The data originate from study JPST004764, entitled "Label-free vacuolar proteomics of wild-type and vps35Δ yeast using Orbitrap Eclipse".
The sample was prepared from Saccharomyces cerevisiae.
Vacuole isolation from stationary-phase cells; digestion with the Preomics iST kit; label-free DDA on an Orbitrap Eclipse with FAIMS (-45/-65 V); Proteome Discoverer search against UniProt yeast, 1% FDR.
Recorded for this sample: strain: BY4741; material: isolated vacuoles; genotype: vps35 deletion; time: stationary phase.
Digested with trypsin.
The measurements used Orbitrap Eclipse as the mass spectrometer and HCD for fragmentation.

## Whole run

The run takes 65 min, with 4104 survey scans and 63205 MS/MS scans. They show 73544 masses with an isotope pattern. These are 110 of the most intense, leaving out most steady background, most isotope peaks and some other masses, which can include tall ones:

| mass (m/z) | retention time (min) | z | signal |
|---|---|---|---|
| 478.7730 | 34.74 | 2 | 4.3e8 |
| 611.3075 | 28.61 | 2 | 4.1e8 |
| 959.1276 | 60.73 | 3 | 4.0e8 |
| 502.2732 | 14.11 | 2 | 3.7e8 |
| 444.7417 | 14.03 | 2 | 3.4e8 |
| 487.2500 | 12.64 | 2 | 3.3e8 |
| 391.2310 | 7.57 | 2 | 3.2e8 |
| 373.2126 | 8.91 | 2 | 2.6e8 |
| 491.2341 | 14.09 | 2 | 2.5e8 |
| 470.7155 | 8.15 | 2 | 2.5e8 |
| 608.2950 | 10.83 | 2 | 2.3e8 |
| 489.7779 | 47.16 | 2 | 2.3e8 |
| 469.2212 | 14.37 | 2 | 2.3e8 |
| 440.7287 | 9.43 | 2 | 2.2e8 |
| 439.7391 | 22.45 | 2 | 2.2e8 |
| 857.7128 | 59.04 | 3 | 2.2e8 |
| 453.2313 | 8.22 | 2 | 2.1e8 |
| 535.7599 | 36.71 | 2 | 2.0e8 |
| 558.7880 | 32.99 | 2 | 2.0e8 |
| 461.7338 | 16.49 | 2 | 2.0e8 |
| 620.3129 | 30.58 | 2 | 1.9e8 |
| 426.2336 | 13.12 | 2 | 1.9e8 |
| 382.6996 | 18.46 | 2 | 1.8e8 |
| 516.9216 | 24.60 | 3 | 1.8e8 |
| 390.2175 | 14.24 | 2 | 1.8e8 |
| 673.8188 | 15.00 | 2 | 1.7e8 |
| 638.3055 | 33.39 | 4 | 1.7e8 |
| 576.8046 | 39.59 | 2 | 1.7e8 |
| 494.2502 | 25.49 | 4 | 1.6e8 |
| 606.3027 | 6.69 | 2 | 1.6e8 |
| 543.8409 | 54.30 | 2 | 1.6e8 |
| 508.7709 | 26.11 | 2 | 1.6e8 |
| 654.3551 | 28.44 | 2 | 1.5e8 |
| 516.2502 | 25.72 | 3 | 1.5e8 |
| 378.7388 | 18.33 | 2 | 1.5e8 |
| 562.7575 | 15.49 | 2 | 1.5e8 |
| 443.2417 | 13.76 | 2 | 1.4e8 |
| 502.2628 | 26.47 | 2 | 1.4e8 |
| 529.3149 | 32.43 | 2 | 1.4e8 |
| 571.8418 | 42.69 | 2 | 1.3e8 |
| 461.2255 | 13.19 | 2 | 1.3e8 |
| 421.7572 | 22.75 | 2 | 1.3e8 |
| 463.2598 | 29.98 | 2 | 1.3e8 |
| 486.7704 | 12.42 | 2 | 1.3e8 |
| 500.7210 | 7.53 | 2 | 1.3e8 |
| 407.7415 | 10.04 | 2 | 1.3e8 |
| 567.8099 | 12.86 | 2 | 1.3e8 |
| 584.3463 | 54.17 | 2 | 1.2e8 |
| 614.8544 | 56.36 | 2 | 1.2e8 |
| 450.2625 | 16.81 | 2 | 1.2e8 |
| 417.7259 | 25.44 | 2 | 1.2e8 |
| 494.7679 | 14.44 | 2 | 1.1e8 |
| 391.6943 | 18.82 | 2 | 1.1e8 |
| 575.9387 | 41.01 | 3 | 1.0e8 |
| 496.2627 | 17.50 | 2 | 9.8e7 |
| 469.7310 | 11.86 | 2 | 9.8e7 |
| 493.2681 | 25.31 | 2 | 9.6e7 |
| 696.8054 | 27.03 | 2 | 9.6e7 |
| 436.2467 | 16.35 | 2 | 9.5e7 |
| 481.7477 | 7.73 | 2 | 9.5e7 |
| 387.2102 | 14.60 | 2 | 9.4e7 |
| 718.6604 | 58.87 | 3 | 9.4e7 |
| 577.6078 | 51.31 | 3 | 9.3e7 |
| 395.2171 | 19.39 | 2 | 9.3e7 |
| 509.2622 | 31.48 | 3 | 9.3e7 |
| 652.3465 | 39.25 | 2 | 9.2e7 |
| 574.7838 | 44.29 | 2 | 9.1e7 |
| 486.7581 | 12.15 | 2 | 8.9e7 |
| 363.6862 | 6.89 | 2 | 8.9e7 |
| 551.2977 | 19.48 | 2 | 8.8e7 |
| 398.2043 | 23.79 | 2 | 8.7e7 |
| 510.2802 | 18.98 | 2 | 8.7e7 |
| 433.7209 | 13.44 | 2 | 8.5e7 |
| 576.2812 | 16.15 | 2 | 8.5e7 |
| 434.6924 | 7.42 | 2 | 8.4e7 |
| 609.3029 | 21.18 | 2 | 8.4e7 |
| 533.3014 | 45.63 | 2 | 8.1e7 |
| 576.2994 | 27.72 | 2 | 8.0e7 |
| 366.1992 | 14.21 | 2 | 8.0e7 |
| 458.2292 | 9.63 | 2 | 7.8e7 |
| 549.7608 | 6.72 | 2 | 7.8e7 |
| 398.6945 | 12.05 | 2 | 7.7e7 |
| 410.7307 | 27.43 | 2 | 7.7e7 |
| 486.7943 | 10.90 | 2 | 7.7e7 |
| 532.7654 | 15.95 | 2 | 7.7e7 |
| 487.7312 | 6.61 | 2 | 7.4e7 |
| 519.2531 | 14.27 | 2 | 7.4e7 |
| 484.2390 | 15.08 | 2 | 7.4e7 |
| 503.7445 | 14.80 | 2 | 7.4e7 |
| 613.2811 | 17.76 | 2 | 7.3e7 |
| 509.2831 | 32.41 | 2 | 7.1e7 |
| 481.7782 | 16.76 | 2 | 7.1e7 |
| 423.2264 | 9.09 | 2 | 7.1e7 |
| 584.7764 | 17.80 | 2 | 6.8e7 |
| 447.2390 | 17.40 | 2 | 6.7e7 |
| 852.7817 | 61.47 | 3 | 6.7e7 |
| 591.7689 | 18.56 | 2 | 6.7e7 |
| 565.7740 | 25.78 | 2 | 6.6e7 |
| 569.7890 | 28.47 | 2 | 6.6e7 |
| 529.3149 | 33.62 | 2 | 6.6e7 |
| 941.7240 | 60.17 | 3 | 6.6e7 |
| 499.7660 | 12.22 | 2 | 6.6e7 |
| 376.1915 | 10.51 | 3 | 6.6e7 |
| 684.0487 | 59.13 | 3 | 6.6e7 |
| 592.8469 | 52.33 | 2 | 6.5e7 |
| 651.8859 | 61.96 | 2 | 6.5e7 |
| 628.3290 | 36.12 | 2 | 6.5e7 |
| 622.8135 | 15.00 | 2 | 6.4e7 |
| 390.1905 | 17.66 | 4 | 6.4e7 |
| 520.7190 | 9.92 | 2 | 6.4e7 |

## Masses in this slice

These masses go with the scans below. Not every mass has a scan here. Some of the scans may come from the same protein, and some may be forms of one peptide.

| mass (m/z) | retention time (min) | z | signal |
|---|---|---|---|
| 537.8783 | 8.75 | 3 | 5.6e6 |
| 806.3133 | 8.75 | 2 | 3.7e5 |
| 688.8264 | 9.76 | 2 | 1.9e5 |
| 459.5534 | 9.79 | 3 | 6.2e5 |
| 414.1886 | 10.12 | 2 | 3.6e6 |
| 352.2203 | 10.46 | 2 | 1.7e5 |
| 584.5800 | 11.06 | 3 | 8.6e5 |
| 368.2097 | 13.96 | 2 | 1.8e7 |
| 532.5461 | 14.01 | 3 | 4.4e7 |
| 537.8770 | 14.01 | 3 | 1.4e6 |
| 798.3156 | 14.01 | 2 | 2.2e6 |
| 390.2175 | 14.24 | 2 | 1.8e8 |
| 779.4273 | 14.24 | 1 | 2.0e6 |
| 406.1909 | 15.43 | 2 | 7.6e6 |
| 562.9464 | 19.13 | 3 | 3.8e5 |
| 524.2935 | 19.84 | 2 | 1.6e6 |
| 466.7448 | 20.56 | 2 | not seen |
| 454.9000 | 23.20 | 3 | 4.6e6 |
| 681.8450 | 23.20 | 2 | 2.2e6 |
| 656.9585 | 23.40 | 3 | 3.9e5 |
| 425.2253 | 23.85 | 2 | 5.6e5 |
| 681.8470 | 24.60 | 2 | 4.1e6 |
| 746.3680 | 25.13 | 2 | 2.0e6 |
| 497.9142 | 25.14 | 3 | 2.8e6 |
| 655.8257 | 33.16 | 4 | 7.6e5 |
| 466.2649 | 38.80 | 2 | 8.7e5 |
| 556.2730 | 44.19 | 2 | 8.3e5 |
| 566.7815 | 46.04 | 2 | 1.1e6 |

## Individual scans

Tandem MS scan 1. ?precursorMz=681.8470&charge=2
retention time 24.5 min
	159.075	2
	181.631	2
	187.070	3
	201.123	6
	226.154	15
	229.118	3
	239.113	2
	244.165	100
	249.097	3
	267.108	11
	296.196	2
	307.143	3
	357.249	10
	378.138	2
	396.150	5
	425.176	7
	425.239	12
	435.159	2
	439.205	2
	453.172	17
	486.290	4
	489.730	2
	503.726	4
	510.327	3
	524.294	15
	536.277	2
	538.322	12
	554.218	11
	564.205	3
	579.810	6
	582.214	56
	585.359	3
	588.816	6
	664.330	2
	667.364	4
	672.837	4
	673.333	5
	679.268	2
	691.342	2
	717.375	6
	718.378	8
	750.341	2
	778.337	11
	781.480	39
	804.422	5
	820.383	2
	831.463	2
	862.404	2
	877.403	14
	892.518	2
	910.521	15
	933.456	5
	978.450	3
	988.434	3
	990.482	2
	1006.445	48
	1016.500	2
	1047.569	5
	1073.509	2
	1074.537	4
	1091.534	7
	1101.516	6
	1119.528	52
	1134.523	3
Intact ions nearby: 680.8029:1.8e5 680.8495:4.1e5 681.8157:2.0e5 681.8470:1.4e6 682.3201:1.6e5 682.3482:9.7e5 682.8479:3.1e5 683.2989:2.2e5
Possible identities:
1. GEEHEPVVEIPK [0.99]
Source protein: High-affinity hexose transporter HXT7 (HXT7, P39004) (or a close relative)
Marked peaks: a2 at 159.08, b2 at 187.07, VE-28 internal at 201.12, y2-18 at 226.15, VE internal at 229.12, EH-28 internal at 239.11, y2 at 244.17, EH-18 internal at 249.10, EH internal at 267.11, PVV internal at 296.20, y3 at 357.25, EEH-18 internal at 378.14, EEH internal at 396.15, a4 at 425.18, EPVV internal at 425.24, b4-18 at 435.16, b8^2 at 439.21, b4 at 453.17, y4 at 486.29, b9^2 at 503.73, y9^2 at 524.29, PVVEI internal at 538.32, a5 at 554.22, b5-18 at 564.21, y10-18^2 at 579.81, b5 at 582.21, y5 at 585.36, y10^2 at 588.82, prec-18^2 at 672.84, prec-17^2 at 673.33, b6 at 679.27, a7 at 750.34, b7 at 778.34, y7 at 781.48, b8 at 877.40, y8-18 at 892.52, y8 at 910.52, a9 at 978.45, b9-18 at 988.43, b9 at 1006.45, a10 at 1091.53, b10-18 at 1101.52, b10 at 1119.53

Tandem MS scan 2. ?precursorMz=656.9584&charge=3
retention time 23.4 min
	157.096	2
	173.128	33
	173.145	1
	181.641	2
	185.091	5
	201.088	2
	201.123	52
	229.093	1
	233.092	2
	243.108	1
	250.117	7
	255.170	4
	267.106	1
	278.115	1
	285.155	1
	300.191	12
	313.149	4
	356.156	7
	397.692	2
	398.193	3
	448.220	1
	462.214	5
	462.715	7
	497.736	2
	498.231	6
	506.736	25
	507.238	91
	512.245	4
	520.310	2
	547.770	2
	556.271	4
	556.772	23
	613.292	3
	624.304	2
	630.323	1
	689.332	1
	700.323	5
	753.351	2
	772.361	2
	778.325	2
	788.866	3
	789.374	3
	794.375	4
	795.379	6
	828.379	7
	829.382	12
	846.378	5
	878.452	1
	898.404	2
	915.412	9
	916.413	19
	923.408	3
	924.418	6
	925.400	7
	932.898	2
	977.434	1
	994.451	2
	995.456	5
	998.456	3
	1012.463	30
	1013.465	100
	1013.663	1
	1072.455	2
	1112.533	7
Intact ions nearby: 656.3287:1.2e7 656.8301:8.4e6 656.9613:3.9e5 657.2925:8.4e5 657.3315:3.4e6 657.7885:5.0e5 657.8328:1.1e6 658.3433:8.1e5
Possible identities:
1. NYDAEEMTHDDKPLYK [0.75]
2. another sequence or form [0.25]
Source protein: High-affinity hexose transporter HXT7 (HXT7, P39004), if the peptide is right
Marked peaks: a2 at 250.12, b2 at 278.12, y4 at 520.31, y10^2 at 624.30, y12^2 at 753.35, y13^2 at 788.87, y13^2 M+1 at 789.37, y14^2 at 846.38, y7 at 878.45

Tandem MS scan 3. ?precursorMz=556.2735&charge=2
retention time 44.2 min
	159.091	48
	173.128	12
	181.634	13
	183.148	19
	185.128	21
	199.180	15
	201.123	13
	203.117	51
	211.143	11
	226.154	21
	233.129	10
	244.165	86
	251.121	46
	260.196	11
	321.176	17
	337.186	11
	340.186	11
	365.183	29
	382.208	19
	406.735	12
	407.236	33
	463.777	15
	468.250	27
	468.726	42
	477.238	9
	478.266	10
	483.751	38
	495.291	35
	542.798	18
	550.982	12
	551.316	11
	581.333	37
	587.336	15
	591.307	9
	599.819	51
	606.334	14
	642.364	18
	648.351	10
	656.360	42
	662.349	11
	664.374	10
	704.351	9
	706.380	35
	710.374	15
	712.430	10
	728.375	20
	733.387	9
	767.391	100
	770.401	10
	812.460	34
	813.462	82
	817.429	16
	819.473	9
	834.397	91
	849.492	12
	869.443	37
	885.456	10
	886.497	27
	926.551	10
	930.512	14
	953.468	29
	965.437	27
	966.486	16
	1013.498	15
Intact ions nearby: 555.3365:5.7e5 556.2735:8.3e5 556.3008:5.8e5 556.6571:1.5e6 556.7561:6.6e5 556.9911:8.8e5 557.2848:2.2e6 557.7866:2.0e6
Possible identities:
1. ASWGELFSSK [0.99]
Source protein: High-affinity hexose transporter HXT7 (HXT7, P39004) (or a close relative)
Marked peaks: imm W at 159.09, y3 at 321.18, y4 at 468.25, y8-17^2 at 468.73, y8^2 at 477.24, y5 at 581.33, y6 at 710.37, y7 at 767.39, y8 at 953.47, b9 at 965.44

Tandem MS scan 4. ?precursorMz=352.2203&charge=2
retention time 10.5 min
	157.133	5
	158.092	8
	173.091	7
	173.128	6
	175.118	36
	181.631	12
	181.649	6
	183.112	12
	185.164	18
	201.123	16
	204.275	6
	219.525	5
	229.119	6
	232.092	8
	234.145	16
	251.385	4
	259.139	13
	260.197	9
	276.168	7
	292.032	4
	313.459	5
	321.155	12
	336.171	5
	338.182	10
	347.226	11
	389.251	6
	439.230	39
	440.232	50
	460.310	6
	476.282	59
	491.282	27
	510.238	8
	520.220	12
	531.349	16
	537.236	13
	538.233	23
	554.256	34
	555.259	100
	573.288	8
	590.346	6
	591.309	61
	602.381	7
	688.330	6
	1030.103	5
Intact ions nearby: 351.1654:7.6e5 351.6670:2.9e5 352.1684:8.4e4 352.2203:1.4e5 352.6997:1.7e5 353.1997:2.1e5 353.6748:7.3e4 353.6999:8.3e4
Possible identities:
1. TAALISK [0.90]
Source protein: Hexaprenyl pyrophosphate synthase, mitochondrial (COQ1, P18900)
Marked peaks: b2 at 173.09, y2 at 234.15, y3 at 347.23, y4 at 460.31, y5 at 531.35, y6 at 602.38

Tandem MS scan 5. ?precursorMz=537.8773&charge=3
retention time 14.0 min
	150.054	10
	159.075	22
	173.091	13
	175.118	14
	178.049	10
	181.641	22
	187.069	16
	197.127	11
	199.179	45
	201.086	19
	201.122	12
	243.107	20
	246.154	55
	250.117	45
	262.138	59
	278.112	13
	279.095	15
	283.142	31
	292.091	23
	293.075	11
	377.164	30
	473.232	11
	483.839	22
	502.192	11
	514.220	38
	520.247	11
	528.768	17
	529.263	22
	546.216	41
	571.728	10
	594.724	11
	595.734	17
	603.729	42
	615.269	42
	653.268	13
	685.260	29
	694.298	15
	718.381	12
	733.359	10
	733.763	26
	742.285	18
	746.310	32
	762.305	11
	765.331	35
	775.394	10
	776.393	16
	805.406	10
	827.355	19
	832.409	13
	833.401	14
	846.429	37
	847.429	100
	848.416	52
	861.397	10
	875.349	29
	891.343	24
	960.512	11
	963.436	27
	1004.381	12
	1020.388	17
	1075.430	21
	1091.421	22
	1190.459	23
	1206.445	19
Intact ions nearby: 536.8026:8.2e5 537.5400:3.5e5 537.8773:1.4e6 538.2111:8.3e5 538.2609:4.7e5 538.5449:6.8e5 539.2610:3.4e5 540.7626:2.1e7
Possible identities:
1. GANYDAEEM[+15.9949]THDDK [0.99]
Source protein: High-affinity hexose transporter HXT7 (HXT7, P39004)
Marked peaks: b3 at 243.11, y2 at 262.14, y3 at 377.16, y4 at 514.22, y9^2 at 546.22, y10-64^2 at 571.73, y10-18^2 at 594.72, y10^2 at 603.73, y5 at 615.27, y11^2 at 685.26, y12-17^2 at 733.76, y12^2 at 742.29, y6 at 762.31, y7 at 891.34, y8 at 1020.39, y9 at 1091.42, y10 at 1206.45

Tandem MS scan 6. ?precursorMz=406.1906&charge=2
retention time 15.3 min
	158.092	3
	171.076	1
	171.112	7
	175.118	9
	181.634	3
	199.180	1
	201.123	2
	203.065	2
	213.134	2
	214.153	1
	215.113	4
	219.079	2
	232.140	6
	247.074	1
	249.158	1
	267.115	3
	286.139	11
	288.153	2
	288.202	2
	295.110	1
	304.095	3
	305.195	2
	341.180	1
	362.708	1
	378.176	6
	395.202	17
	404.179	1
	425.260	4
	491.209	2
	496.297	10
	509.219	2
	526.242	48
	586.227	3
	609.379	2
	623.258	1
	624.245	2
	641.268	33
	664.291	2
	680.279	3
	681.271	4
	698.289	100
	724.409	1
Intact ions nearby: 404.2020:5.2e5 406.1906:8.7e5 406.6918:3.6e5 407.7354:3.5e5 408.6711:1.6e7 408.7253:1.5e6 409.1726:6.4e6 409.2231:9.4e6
Possible identities:
1. LGDMYGR [0.99]
Source protein: High-affinity hexose transporter HXT7 (HXT7, P39004) (or a close relative)
Marked peaks: y1-17 at 158.09, b2 at 171.11, y1 at 175.12, y2-17 at 215.11, DM-28 internal at 219.08, y2 at 232.14, DM internal at 247.07, MY-28 internal at 267.12, b3 at 286.14, MY internal at 295.11, GDM internal at 304.10, y3-17 at 378.18, y3 at 395.20, y4-17 at 509.22, y4 at 526.24, y5-18 at 623.26, y5-17 at 624.25, y5 at 641.27, y6-18 at 680.28, y6 at 698.29

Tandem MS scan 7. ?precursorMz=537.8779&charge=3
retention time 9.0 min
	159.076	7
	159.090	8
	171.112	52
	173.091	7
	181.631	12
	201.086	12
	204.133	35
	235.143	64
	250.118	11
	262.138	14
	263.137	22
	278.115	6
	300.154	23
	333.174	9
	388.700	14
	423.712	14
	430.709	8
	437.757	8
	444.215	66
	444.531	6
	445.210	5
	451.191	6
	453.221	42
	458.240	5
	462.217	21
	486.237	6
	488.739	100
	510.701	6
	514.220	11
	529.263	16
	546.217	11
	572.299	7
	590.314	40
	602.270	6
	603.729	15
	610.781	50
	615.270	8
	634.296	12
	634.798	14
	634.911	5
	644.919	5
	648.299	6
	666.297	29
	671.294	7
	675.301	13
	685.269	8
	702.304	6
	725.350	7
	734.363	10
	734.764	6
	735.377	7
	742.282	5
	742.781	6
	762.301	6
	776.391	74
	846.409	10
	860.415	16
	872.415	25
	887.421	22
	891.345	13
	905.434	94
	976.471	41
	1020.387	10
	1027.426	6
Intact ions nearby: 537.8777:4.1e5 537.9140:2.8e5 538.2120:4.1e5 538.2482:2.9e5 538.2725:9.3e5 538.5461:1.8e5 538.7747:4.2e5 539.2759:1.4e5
Same precursor as scan 5, but 5 min earlier. The peaks in common include that scan's y4, y5, y6, y7, y8, y9^2, y10^2 and y12^2.
Possible identities:
1. GANYDAEEM[+15.9949]THDDK [0.90]
Source protein: High-affinity hexose transporter HXT7 (HXT7, P39004)
Marked peaks: y2 at 262.14, y8^2 at 510.70, y4 at 514.22, y9^2 at 546.22, y10^2 at 603.73, y5 at 615.27, y12^2 at 742.28, y12^2 M+1 at 742.78, y6 at 762.30, y7 at 891.35, y8 at 1020.39, y9-64 at 1027.43

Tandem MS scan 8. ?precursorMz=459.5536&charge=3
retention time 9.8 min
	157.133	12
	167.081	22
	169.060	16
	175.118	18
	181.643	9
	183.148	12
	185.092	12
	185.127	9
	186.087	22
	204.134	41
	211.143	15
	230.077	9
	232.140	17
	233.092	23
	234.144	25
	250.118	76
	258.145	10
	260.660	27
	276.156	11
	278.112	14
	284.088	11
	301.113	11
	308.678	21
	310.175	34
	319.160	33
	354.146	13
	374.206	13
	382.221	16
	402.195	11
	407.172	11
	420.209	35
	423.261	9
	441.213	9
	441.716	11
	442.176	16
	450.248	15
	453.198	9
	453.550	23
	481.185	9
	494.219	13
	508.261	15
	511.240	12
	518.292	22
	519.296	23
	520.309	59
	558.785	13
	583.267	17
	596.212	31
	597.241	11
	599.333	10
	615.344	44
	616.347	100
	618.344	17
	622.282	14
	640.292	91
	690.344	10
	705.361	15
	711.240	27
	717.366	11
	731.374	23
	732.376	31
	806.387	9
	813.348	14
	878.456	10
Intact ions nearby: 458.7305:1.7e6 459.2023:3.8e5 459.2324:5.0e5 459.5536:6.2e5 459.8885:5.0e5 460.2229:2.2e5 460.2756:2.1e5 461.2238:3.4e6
Possible identities:
1. EMTHDDKPLYK [0.99]
Source protein: High-affinity hexose transporter HXT7 (HXT7, P39004)
Marked peaks: a2 at 233.09, y4^2 at 260.66, y2 at 310.18, PLY internal at 374.21, y6^2 at 382.22, y3 at 423.26, prec-18^3 at 453.55, b4-18 at 481.19, y8^2 at 508.26, y4 at 520.31, y9^2 at 558.79, b5-18 at 596.21, b6-18 at 711.24, y7 at 878.46

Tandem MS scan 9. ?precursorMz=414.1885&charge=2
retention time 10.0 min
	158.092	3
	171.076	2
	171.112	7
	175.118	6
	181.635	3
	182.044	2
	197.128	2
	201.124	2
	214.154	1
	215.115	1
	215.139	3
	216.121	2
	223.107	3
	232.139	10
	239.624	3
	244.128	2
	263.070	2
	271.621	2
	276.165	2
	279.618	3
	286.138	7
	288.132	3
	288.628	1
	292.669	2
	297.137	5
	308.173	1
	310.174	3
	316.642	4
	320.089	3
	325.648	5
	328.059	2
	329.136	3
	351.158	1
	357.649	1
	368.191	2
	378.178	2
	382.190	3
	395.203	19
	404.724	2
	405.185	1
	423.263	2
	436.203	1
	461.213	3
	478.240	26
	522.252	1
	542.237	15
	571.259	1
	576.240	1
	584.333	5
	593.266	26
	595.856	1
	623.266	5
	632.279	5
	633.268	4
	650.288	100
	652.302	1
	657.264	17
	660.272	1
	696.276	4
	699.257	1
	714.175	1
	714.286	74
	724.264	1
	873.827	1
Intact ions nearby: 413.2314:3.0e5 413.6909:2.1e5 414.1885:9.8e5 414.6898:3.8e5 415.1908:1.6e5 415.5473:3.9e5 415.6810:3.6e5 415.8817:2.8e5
Compared with scan 6, this peptide measures about 16.00 Da heavier. Shared peaks include scan 6's b2, b3, y1, y2 and y3. Moved by the same mass: that scan's y4 to 542.24, y5 to 657.26, y6 to 714.29.
Possible identities:
1. LGDM[+15.9949]YGR [0.99]
Source protein: High-affinity hexose transporter HXT7 (HXT7, P39004) (or a close relative)
Marked peaks: y1-17 at 158.09, b2 at 171.11, y1 at 175.12, y2-17 at 215.12, y2 at 232.14, y4-64^2 at 239.62, DM[+15.9949] internal at 263.07, y4^2 at 271.62, b3 at 286.14, y5-64^2 at 297.14, GDM[+15.9949] internal at 320.09, y6-64^2 at 325.65, y5^2 at 329.14, y6^2 at 357.65, y3-17 at 378.18, prec-64^2 at 382.19, y3 at 395.20, prec-18^2 at 405.19, y4-64 at 478.24, y4 at 542.24, y5-64 at 593.27, y6-64 at 650.29, y5 at 657.26, y6-18 at 696.28, y6 at 714.29

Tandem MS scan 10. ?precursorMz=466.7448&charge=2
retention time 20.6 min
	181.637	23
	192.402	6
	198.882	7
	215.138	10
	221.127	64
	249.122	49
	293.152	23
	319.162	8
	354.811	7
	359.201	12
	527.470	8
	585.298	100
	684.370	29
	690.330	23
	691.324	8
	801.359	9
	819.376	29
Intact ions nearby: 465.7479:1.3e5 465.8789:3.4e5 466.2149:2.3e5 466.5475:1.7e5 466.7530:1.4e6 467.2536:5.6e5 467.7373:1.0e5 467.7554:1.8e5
Possible identities:
1. TFVPESPR [0.70]
2. another sequence or form [0.30]
Source protein: High-affinity hexose transporter HXT7 (HXT7, P39004) (or a close relative), if the peptide is right
Marked peaks: a2 at 221.13, b2 at 249.12, y5^2 at 293.15, y3 at 359.20, y5 at 585.30, y6 at 684.37

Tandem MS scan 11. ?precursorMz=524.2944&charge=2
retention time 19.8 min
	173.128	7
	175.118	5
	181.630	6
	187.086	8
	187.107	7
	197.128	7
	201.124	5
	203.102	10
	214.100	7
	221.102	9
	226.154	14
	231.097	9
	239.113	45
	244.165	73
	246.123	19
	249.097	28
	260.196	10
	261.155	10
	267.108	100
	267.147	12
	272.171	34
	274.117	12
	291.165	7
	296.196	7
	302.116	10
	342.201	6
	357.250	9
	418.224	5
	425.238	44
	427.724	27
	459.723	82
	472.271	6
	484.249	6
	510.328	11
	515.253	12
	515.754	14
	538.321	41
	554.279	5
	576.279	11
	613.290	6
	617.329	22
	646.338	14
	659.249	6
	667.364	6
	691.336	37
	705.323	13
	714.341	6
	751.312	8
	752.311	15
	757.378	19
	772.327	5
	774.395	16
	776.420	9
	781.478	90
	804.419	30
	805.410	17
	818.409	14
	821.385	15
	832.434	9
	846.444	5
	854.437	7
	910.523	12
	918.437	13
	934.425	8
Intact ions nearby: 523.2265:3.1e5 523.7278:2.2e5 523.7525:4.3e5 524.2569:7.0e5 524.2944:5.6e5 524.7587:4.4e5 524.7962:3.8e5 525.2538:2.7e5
Relative to scan 1, the neutral mass is about 315.11 Da lighter. Shared peaks include that scan's y2, y3, y7 and y8. Shifted by that mass: that scan's b5 to 267.11 (b2 here), b9 to 691.34 (b6 here), b10 to 804.42 (b7 here).
Possible identities:
1. HEPVVEIPK [0.95]
Source protein: High-affinity hexose transporter HXT7 (HXT7, P39004) (or a close relative)
Marked peaks: y2-18 at 226.15, a2 at 239.11, y2 at 244.17, b2-18 at 249.10, b2 at 267.11, PVV internal at 296.20, VEI internal at 342.20, y3 at 357.25, EPVV internal at 425.24, PVVEI internal at 538.32, b6 at 691.34, y7 at 781.48, b7 at 804.42, y8 at 910.52

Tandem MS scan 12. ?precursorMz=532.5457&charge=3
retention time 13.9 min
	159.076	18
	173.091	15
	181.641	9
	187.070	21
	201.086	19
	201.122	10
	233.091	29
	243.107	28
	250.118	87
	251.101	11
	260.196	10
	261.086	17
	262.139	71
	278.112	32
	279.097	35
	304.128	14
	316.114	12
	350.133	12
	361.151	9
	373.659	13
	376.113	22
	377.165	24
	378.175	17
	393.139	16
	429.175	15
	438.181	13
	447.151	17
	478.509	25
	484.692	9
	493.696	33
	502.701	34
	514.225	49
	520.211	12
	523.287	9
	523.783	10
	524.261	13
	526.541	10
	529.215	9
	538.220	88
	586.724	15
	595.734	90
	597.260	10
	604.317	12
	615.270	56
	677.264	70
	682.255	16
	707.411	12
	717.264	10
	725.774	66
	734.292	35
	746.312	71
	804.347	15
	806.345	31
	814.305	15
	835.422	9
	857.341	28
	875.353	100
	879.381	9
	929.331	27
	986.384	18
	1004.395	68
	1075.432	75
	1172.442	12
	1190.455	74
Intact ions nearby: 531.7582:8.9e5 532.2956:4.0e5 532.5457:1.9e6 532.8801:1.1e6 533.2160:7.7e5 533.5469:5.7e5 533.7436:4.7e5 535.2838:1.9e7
Relative to scan 5, the neutral mass is about 15.99 Da lighter. Shared peaks include scan 5's b3, y2, y3, y4 and y5. Shifted by that mass, divided by the ion's charge: that scan's y6 to 746.31, y7 to 875.35, y8 to 1004.40, y9 to 1075.43, y9^2 to 538.22.
Possible identities:
1. GANYDAEEMTHDDK [0.99]
Source protein: High-affinity hexose transporter HXT7 (HXT7, P39004)
Marked peaks: DA-28 internal at 159.08, AE-28 internal at 173.09, DA internal at 187.07, AE internal at 201.09, b3 at 243.11, NY-28 internal at 250.12, YD-28 internal at 251.10, y2 at 262.14, NY internal at 278.11, YD internal at 279.10, DAE internal at 316.11, YDA internal at 350.13, y6^2 at 373.66, y3 at 377.17, NYD internal at 393.14, y7-18^2 at 429.18, y7^2 at 438.18, y8-18^2 at 493.70, y8^2 at 502.70, y4 at 514.23, prec-18^3 at 526.54, y9-18^2 at 529.22, y9^2 at 538.22, y10-18^2 at 586.72, y10^2 at 595.73, y5-18 at 597.26, y5 at 615.27, y11^2 at 677.26, y12-17^2 at 725.77, y12^2 at 734.29, y6 at 746.31, y7-18 at 857.34, y7 at 875.35, y8-18 at 986.38, y8 at 1004.40, y9 at 1075.43, y10-18 at 1172.44, y10 at 1190.46

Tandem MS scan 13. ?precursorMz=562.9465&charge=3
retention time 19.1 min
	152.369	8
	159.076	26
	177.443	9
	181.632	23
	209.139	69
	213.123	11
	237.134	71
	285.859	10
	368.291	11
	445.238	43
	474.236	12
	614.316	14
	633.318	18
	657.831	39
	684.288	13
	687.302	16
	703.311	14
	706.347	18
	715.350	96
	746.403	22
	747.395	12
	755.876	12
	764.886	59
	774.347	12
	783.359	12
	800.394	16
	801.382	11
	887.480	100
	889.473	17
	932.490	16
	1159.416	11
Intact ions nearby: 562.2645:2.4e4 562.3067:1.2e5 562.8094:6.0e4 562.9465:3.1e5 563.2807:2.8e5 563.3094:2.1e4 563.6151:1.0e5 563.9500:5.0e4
Possible identities:
1. SAVDSASHSVLSTPSNK [0.99]
Source protein: High-affinity hexose transporter HXT7 (HXT7, P39004) (or a close relative)
Marked peaks: b2 at 159.08, y4 at 445.24, y12^2 at 614.32, y6 at 633.32, y13^2 at 657.83, y14-18^2 at 706.35, y14^2 at 715.35, y7 at 746.40, y15-18^2 at 755.88, y15^2 at 764.89, y16^2 at 800.39, y9 at 932.49

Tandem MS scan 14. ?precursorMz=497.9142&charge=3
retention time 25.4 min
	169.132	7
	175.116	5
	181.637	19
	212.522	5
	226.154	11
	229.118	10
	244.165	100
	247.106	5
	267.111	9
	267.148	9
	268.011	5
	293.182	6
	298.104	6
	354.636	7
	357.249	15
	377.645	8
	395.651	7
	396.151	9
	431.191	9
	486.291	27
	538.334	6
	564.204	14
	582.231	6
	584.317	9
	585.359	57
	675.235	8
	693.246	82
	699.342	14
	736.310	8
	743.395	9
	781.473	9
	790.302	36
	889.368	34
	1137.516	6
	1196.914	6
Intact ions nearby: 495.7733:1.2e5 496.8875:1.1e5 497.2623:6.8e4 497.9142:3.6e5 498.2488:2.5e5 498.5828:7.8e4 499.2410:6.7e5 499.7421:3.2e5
Against scan 1, this peptide measures about 129.04 Da heavier. The peaks in common include that scan's y2, y3, y4, y5 and y7.
Possible identities:
1. EGEEHEPVVEIPK [0.90]
Source protein: High-affinity hexose transporter HXT7 (HXT7, P39004) (or a close relative)
Marked peaks: y2-18 at 226.15, VE internal at 229.12, y2 at 244.17, y5^2 at 293.18, b3-18 at 298.10, y3 at 357.25, b7-18^2 at 395.65, EEH internal at 396.15, y4 at 486.29, b5-18 at 564.20, y5 at 585.36, b6-18 at 693.25, y7 at 781.47, b7-18 at 790.30, b8-18 at 889.37

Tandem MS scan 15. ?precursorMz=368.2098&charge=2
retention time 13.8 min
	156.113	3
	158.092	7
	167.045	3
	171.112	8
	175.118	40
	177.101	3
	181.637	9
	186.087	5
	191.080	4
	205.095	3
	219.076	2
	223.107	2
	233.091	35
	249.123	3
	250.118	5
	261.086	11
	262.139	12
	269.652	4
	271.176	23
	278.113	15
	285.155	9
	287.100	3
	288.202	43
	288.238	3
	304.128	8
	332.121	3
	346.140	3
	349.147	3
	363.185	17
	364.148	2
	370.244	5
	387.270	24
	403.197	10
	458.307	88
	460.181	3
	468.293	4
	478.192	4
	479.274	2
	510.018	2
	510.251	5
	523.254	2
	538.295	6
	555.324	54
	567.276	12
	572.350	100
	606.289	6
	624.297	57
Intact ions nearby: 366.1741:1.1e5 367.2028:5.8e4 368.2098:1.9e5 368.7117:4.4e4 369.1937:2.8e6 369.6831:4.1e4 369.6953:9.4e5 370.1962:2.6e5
Possible identities: no confident match

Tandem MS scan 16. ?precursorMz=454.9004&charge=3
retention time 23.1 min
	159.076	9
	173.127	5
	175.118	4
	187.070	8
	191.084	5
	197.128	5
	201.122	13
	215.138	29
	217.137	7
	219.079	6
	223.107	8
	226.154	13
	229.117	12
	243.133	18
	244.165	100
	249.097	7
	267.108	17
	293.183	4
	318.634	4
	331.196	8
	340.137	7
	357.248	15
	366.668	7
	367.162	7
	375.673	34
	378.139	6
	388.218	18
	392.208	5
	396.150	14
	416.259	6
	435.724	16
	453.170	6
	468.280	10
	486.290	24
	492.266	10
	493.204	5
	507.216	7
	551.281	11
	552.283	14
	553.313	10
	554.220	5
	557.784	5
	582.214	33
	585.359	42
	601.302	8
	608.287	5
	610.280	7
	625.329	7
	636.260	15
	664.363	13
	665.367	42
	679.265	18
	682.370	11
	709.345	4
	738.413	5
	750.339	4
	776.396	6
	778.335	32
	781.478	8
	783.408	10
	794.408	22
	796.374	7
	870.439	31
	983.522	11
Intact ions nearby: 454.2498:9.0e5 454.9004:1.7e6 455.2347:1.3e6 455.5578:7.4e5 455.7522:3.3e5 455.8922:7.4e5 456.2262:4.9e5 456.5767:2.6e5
The same neutral mass as scan 1, in a different charge state. Shared peaks include that scan's b5, b6, b7, y2, y3, y4, y5 and y7.
Possible identities:
1. GEEHEPVVEIPK [0.99]
Source protein: High-affinity hexose transporter HXT7 (HXT7, P39004) (or a close relative)
Marked peaks: a2 at 159.08, b2 at 187.07, y2-18 at 226.15, y2 at 244.17, y5^2 at 293.18, b6^2 at 340.14, y3 at 357.25, EEH-18 internal at 378.14, EEH internal at 396.15, b4 at 453.17, y4-18 at 468.28, y4 at 486.29, EHEP internal at 493.20, a5 at 554.22, b5 at 582.21, y5 at 585.36, b6 at 679.27, a7 at 750.34, b7 at 778.34, y7 at 781.48

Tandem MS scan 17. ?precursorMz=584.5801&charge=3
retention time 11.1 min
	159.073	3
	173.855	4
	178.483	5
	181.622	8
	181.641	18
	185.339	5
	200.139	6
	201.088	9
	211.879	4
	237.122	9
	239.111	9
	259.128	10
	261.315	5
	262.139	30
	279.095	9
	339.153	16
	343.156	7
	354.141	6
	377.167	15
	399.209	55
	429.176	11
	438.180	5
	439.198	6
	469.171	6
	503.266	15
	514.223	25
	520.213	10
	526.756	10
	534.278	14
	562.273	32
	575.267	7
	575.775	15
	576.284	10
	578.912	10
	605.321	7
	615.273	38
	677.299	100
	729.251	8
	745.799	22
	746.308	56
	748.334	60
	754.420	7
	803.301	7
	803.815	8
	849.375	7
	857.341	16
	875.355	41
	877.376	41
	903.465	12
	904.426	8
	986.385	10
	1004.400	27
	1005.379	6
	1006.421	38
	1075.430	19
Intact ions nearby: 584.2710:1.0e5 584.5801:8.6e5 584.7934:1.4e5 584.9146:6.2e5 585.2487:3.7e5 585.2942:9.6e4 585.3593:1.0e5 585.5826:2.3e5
Compared with scan 12, this peptide measures about 156.10 Da heavier. Recurring here: scan 12's y3, y4, y5, y6, y7, y7^2, y8 and y9. Moved by the same mass: scan 12's b3 to 399.21 (b4 here).
Possible identities:
1. RGANYDAEEMTHDDK [0.99]
Source protein: High-affinity hexose transporter HXT7 (HXT7, P39004)
Marked peaks: AE internal at 201.09, y2 at 262.14, YD internal at 279.10, b6^2 at 339.15, THD internal at 354.14, y3 at 377.17, b4 at 399.21, y7-18^2 at 429.18, y7^2 at 438.18, b8^2 at 439.20, y4 at 514.22, a5 at 534.28, b5 at 562.27, prec-17^3 at 578.91, y5 at 615.27, b6 at 677.30, b13^2 at 745.80, y6 at 746.31, b7 at 748.33, y7-18 at 857.34, y7 at 875.36, b8 at 877.38, y8-18 at 986.39, y8 at 1004.40, b9 at 1006.42, y9 at 1075.43

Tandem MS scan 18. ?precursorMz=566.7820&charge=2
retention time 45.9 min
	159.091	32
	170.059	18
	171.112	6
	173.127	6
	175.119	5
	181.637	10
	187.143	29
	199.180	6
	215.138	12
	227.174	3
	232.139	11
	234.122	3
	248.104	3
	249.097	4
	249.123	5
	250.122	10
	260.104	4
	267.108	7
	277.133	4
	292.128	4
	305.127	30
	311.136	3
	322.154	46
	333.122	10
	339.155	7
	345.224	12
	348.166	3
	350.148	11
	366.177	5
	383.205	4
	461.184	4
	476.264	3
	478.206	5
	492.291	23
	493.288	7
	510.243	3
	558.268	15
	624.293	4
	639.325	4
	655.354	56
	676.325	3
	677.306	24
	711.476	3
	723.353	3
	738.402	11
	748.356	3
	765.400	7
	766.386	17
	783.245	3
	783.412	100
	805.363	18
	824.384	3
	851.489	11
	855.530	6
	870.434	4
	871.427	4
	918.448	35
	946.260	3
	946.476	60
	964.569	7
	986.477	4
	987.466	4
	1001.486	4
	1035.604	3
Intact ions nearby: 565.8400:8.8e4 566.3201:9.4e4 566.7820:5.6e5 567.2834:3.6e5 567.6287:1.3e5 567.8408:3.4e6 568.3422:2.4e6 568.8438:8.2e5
Possible identities:
1. WYQYFIGR [0.99]
Source protein: High-affinity hexose transporter HXT7 (HXT7, P39004) (or a close relative)
Marked peaks: imm W at 159.09, IG internal at 171.11, y1 at 175.12, y2 at 232.14, YQ internal at 292.13, YF internal at 311.14, a2 at 322.15, y3 at 345.22, b2 at 350.15, b3-17 at 461.18, b3 at 478.21, y4 at 492.29, prec-17^2 at 558.27, y5 at 655.35, y6-17 at 766.39, y6 at 783.41, y7 at 946.48

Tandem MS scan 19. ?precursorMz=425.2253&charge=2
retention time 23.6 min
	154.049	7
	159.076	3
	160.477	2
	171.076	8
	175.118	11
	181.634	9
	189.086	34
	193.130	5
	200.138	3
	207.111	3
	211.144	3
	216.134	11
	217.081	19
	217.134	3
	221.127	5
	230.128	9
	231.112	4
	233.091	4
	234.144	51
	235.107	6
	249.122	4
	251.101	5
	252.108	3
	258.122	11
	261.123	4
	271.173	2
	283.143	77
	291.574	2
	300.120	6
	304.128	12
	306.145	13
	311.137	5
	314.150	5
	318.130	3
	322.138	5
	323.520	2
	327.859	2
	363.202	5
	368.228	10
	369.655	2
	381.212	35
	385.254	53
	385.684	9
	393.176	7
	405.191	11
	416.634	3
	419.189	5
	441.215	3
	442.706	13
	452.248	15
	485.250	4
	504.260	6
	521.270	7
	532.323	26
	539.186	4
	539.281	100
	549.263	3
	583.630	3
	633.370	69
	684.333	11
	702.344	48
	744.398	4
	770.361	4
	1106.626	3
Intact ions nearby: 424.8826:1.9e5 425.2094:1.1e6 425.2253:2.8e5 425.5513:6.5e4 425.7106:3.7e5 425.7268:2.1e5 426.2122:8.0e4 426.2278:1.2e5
Possible identities:
1. SETFPLR [0.95]
Source protein: High-affinity hexose transporter HXT7 (HXT7, P39004) (or a close relative)
Marked peaks: y1 at 175.12, a2 at 189.09, b2 at 217.08, y2-17 at 271.17, b3-18 at 300.12, b3 at 318.13, y3-17 at 368.23, y3 at 385.25, y4 at 532.32, y5 at 633.37, y6-18 at 744.40

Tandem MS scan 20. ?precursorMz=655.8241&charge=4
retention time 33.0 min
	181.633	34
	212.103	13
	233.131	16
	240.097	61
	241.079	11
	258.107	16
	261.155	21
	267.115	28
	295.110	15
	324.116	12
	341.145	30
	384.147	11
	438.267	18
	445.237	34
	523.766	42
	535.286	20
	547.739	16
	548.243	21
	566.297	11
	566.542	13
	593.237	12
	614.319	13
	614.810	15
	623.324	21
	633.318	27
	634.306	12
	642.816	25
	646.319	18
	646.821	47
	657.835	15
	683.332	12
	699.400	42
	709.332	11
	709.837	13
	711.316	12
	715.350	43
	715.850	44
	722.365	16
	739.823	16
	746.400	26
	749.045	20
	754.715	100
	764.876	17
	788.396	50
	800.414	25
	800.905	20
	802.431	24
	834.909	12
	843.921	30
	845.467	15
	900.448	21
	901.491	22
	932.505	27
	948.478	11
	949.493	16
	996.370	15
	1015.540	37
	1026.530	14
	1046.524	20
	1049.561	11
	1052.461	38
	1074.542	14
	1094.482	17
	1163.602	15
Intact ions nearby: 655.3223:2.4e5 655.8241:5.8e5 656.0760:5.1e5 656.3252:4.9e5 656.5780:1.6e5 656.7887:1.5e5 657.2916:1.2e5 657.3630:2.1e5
Relative to scan 13, this peptide measures about 933.45 Da heavier. Recurring here: that scan's y4, y6, y7, y9, y12^2, y13^2, y14^2 and y15^2.
Possible identities:
1. EQTPVEHLSAVDSASHSVLSTPSNK [0.99]
Source protein: High-affinity hexose transporter HXT7 (HXT7, P39004) (or a close relative)
Marked peaks: b2-18 at 240.10, b2-17 at 241.08, b2 at 258.11, y2 at 261.16, b3-18 at 341.15, y4 at 445.24, y10^2 at 535.29, y12^2 at 614.32, y6 at 633.32, y19^3 at 646.32, y13^2 at 657.84, y14^2 at 715.35, y14^2 M+1 at 715.85, y21^3 at 722.37, y7 at 746.40, y22^3 at 754.72, y15^2 at 764.88, y23^3 at 788.40, y16^2 at 800.41, y17-18^2 at 834.91, y17^2 at 843.92, y8 at 845.47, y18^2 at 900.45, y9 at 932.51

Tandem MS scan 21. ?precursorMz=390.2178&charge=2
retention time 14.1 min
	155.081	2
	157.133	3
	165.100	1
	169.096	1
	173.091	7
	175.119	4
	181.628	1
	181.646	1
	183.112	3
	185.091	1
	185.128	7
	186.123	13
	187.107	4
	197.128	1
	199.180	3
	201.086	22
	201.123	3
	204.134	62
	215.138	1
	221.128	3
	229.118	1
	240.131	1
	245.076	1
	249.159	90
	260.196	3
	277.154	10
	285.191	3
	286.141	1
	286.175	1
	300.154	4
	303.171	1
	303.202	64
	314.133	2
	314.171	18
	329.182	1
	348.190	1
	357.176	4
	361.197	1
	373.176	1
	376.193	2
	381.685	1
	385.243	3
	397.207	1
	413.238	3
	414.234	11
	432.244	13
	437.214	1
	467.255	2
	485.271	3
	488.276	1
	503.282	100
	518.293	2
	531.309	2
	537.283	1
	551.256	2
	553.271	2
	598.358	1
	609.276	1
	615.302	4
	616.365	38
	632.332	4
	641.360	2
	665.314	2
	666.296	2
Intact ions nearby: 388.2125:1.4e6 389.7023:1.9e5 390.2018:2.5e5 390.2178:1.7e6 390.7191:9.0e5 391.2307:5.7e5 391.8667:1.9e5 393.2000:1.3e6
Possible identities:
1. YLAEVGK [0.99]
Source protein: High-affinity hexose transporter HXT7 (HXT7, P39004) (or a close relative)
Marked peaks: LA-28 internal at 157.13, AE-28 internal at 173.09, LA internal at 185.13, y2-18 at 186.12, y2-17 at 187.11, AE internal at 201.09, EV-28 internal at 201.12, y2 at 204.13, EV internal at 229.12, a2 at 249.16, b2 at 277.15, y3-18 at 285.19, EVG internal at 286.14, y3-17 at 286.18, AEV internal at 300.15, y3 at 303.20, LAE internal at 314.17, b3 at 348.19, AEVG internal at 357.18, LAEV internal at 413.24, y4-18 at 414.23, y4 at 432.24, y5-18 at 485.27, y5 at 503.28, y6-18 at 598.36, y6 at 616.37

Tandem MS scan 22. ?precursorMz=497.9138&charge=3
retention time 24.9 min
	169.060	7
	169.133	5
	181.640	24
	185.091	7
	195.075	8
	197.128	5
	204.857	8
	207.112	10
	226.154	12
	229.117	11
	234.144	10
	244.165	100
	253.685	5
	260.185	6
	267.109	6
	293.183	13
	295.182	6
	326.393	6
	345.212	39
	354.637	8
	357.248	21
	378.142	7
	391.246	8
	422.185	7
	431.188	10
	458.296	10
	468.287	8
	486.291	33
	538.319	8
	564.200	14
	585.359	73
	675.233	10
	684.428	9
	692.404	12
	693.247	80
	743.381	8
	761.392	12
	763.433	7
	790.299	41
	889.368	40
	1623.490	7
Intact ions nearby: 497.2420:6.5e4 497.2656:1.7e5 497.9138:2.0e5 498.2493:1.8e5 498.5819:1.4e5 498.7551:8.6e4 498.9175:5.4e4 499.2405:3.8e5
The same precursor as scan 14 and at about the same time. Recurring here: that scan's y2, y3, y4, y5 and y5^2.
Possible identities:
1. EGEEHEPVVEIPK [0.99]
Source protein: High-affinity hexose transporter HXT7 (HXT7, P39004) (or a close relative)
Marked peaks: b2-18 at 169.06, PV-28 internal at 169.13, PV internal at 197.13, y2-18 at 226.15, VE internal at 229.12, y2 at 244.17, EH internal at 267.11, y5^2 at 293.18, y3 at 357.25, y7^2 at 391.25, y4 at 486.29, PVVEI internal at 538.32, b5-18 at 564.20, y5 at 585.36, y6 at 684.43, b6-18 at 693.25, b7-18 at 790.30, b8-18 at 889.37

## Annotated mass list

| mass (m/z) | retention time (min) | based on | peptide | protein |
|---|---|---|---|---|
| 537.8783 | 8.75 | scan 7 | GANYDAEEM[+15.9949]THDDK | HXT7 |
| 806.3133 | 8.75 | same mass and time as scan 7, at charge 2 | GANYDAEEM[+15.9949]THDDK | HXT7 |
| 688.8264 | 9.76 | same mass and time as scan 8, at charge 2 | EMTHDDKPLYK | HXT7 |
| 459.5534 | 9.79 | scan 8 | EMTHDDKPLYK | HXT7 |
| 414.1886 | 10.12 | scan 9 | LGDM[+15.9949]YGR | HXT7 (or a close relative) |
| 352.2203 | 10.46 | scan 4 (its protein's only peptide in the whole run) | TAALISK | COQ1 (rests on one peptide) |
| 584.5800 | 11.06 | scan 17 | RGANYDAEEMTHDDK | HXT7 |
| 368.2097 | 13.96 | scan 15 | unlabelled | - |
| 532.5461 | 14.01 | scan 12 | GANYDAEEMTHDDK | HXT7 |
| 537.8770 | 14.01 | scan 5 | GANYDAEEM[+15.9949]THDDK | HXT7 |
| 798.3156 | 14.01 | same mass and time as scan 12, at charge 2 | GANYDAEEMTHDDK | HXT7 |
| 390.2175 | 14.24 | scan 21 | YLAEVGK | HXT7 (or a close relative) |
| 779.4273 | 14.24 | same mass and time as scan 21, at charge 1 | YLAEVGK | HXT7 (or a close relative) |
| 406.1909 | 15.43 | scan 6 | LGDMYGR | HXT7 (or a close relative) |
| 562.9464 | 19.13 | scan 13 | SAVDSASHSVLSTPSNK | HXT7 (or a close relative) |
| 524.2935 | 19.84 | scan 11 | HEPVVEIPK | HXT7 (or a close relative) |
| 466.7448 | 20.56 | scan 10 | TFVPESPR (uncertain) | HXT7 (or a close relative), if the peptide is right |
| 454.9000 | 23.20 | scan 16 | GEEHEPVVEIPK | HXT7 (or a close relative) |
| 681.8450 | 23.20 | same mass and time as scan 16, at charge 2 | GEEHEPVVEIPK | HXT7 (or a close relative) |
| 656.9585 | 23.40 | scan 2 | NYDAEEMTHDDKPLYK (uncertain) | HXT7, if the peptide is right |
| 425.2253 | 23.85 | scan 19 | SETFPLR | HXT7 (or a close relative) |
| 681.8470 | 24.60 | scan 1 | GEEHEPVVEIPK | HXT7 (or a close relative) |
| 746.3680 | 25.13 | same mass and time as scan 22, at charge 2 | EGEEHEPVVEIPK | HXT7 (or a close relative) |
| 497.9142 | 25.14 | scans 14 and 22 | EGEEHEPVVEIPK | HXT7 (or a close relative) |
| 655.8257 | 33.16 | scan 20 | EQTPVEHLSAVDSASHSVLSTPSNK | HXT7 (or a close relative) |
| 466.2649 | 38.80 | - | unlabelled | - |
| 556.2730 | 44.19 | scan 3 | ASWGELFSSK | HXT7 (or a close relative) |
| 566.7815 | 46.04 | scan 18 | WYQYFIGR | HXT7 (or a close relative) |

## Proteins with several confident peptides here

- Scans 1, 3, 5, 6, 7, 8, 9, 11, 12, 13, 14, 16, 17, 18, 19, 20, 21 and 22: 13 peptides of High-affinity hexose transporter HXT7 (HXT7, P39004). These scans cover residues 9-33, 44-56, 136-142, 167-174, 262-268, 309-318, 453-459 and 546-564 of its 570 residues. 10 of the peptides could also come from a close relative. Scans 2 and 10 may belong here too.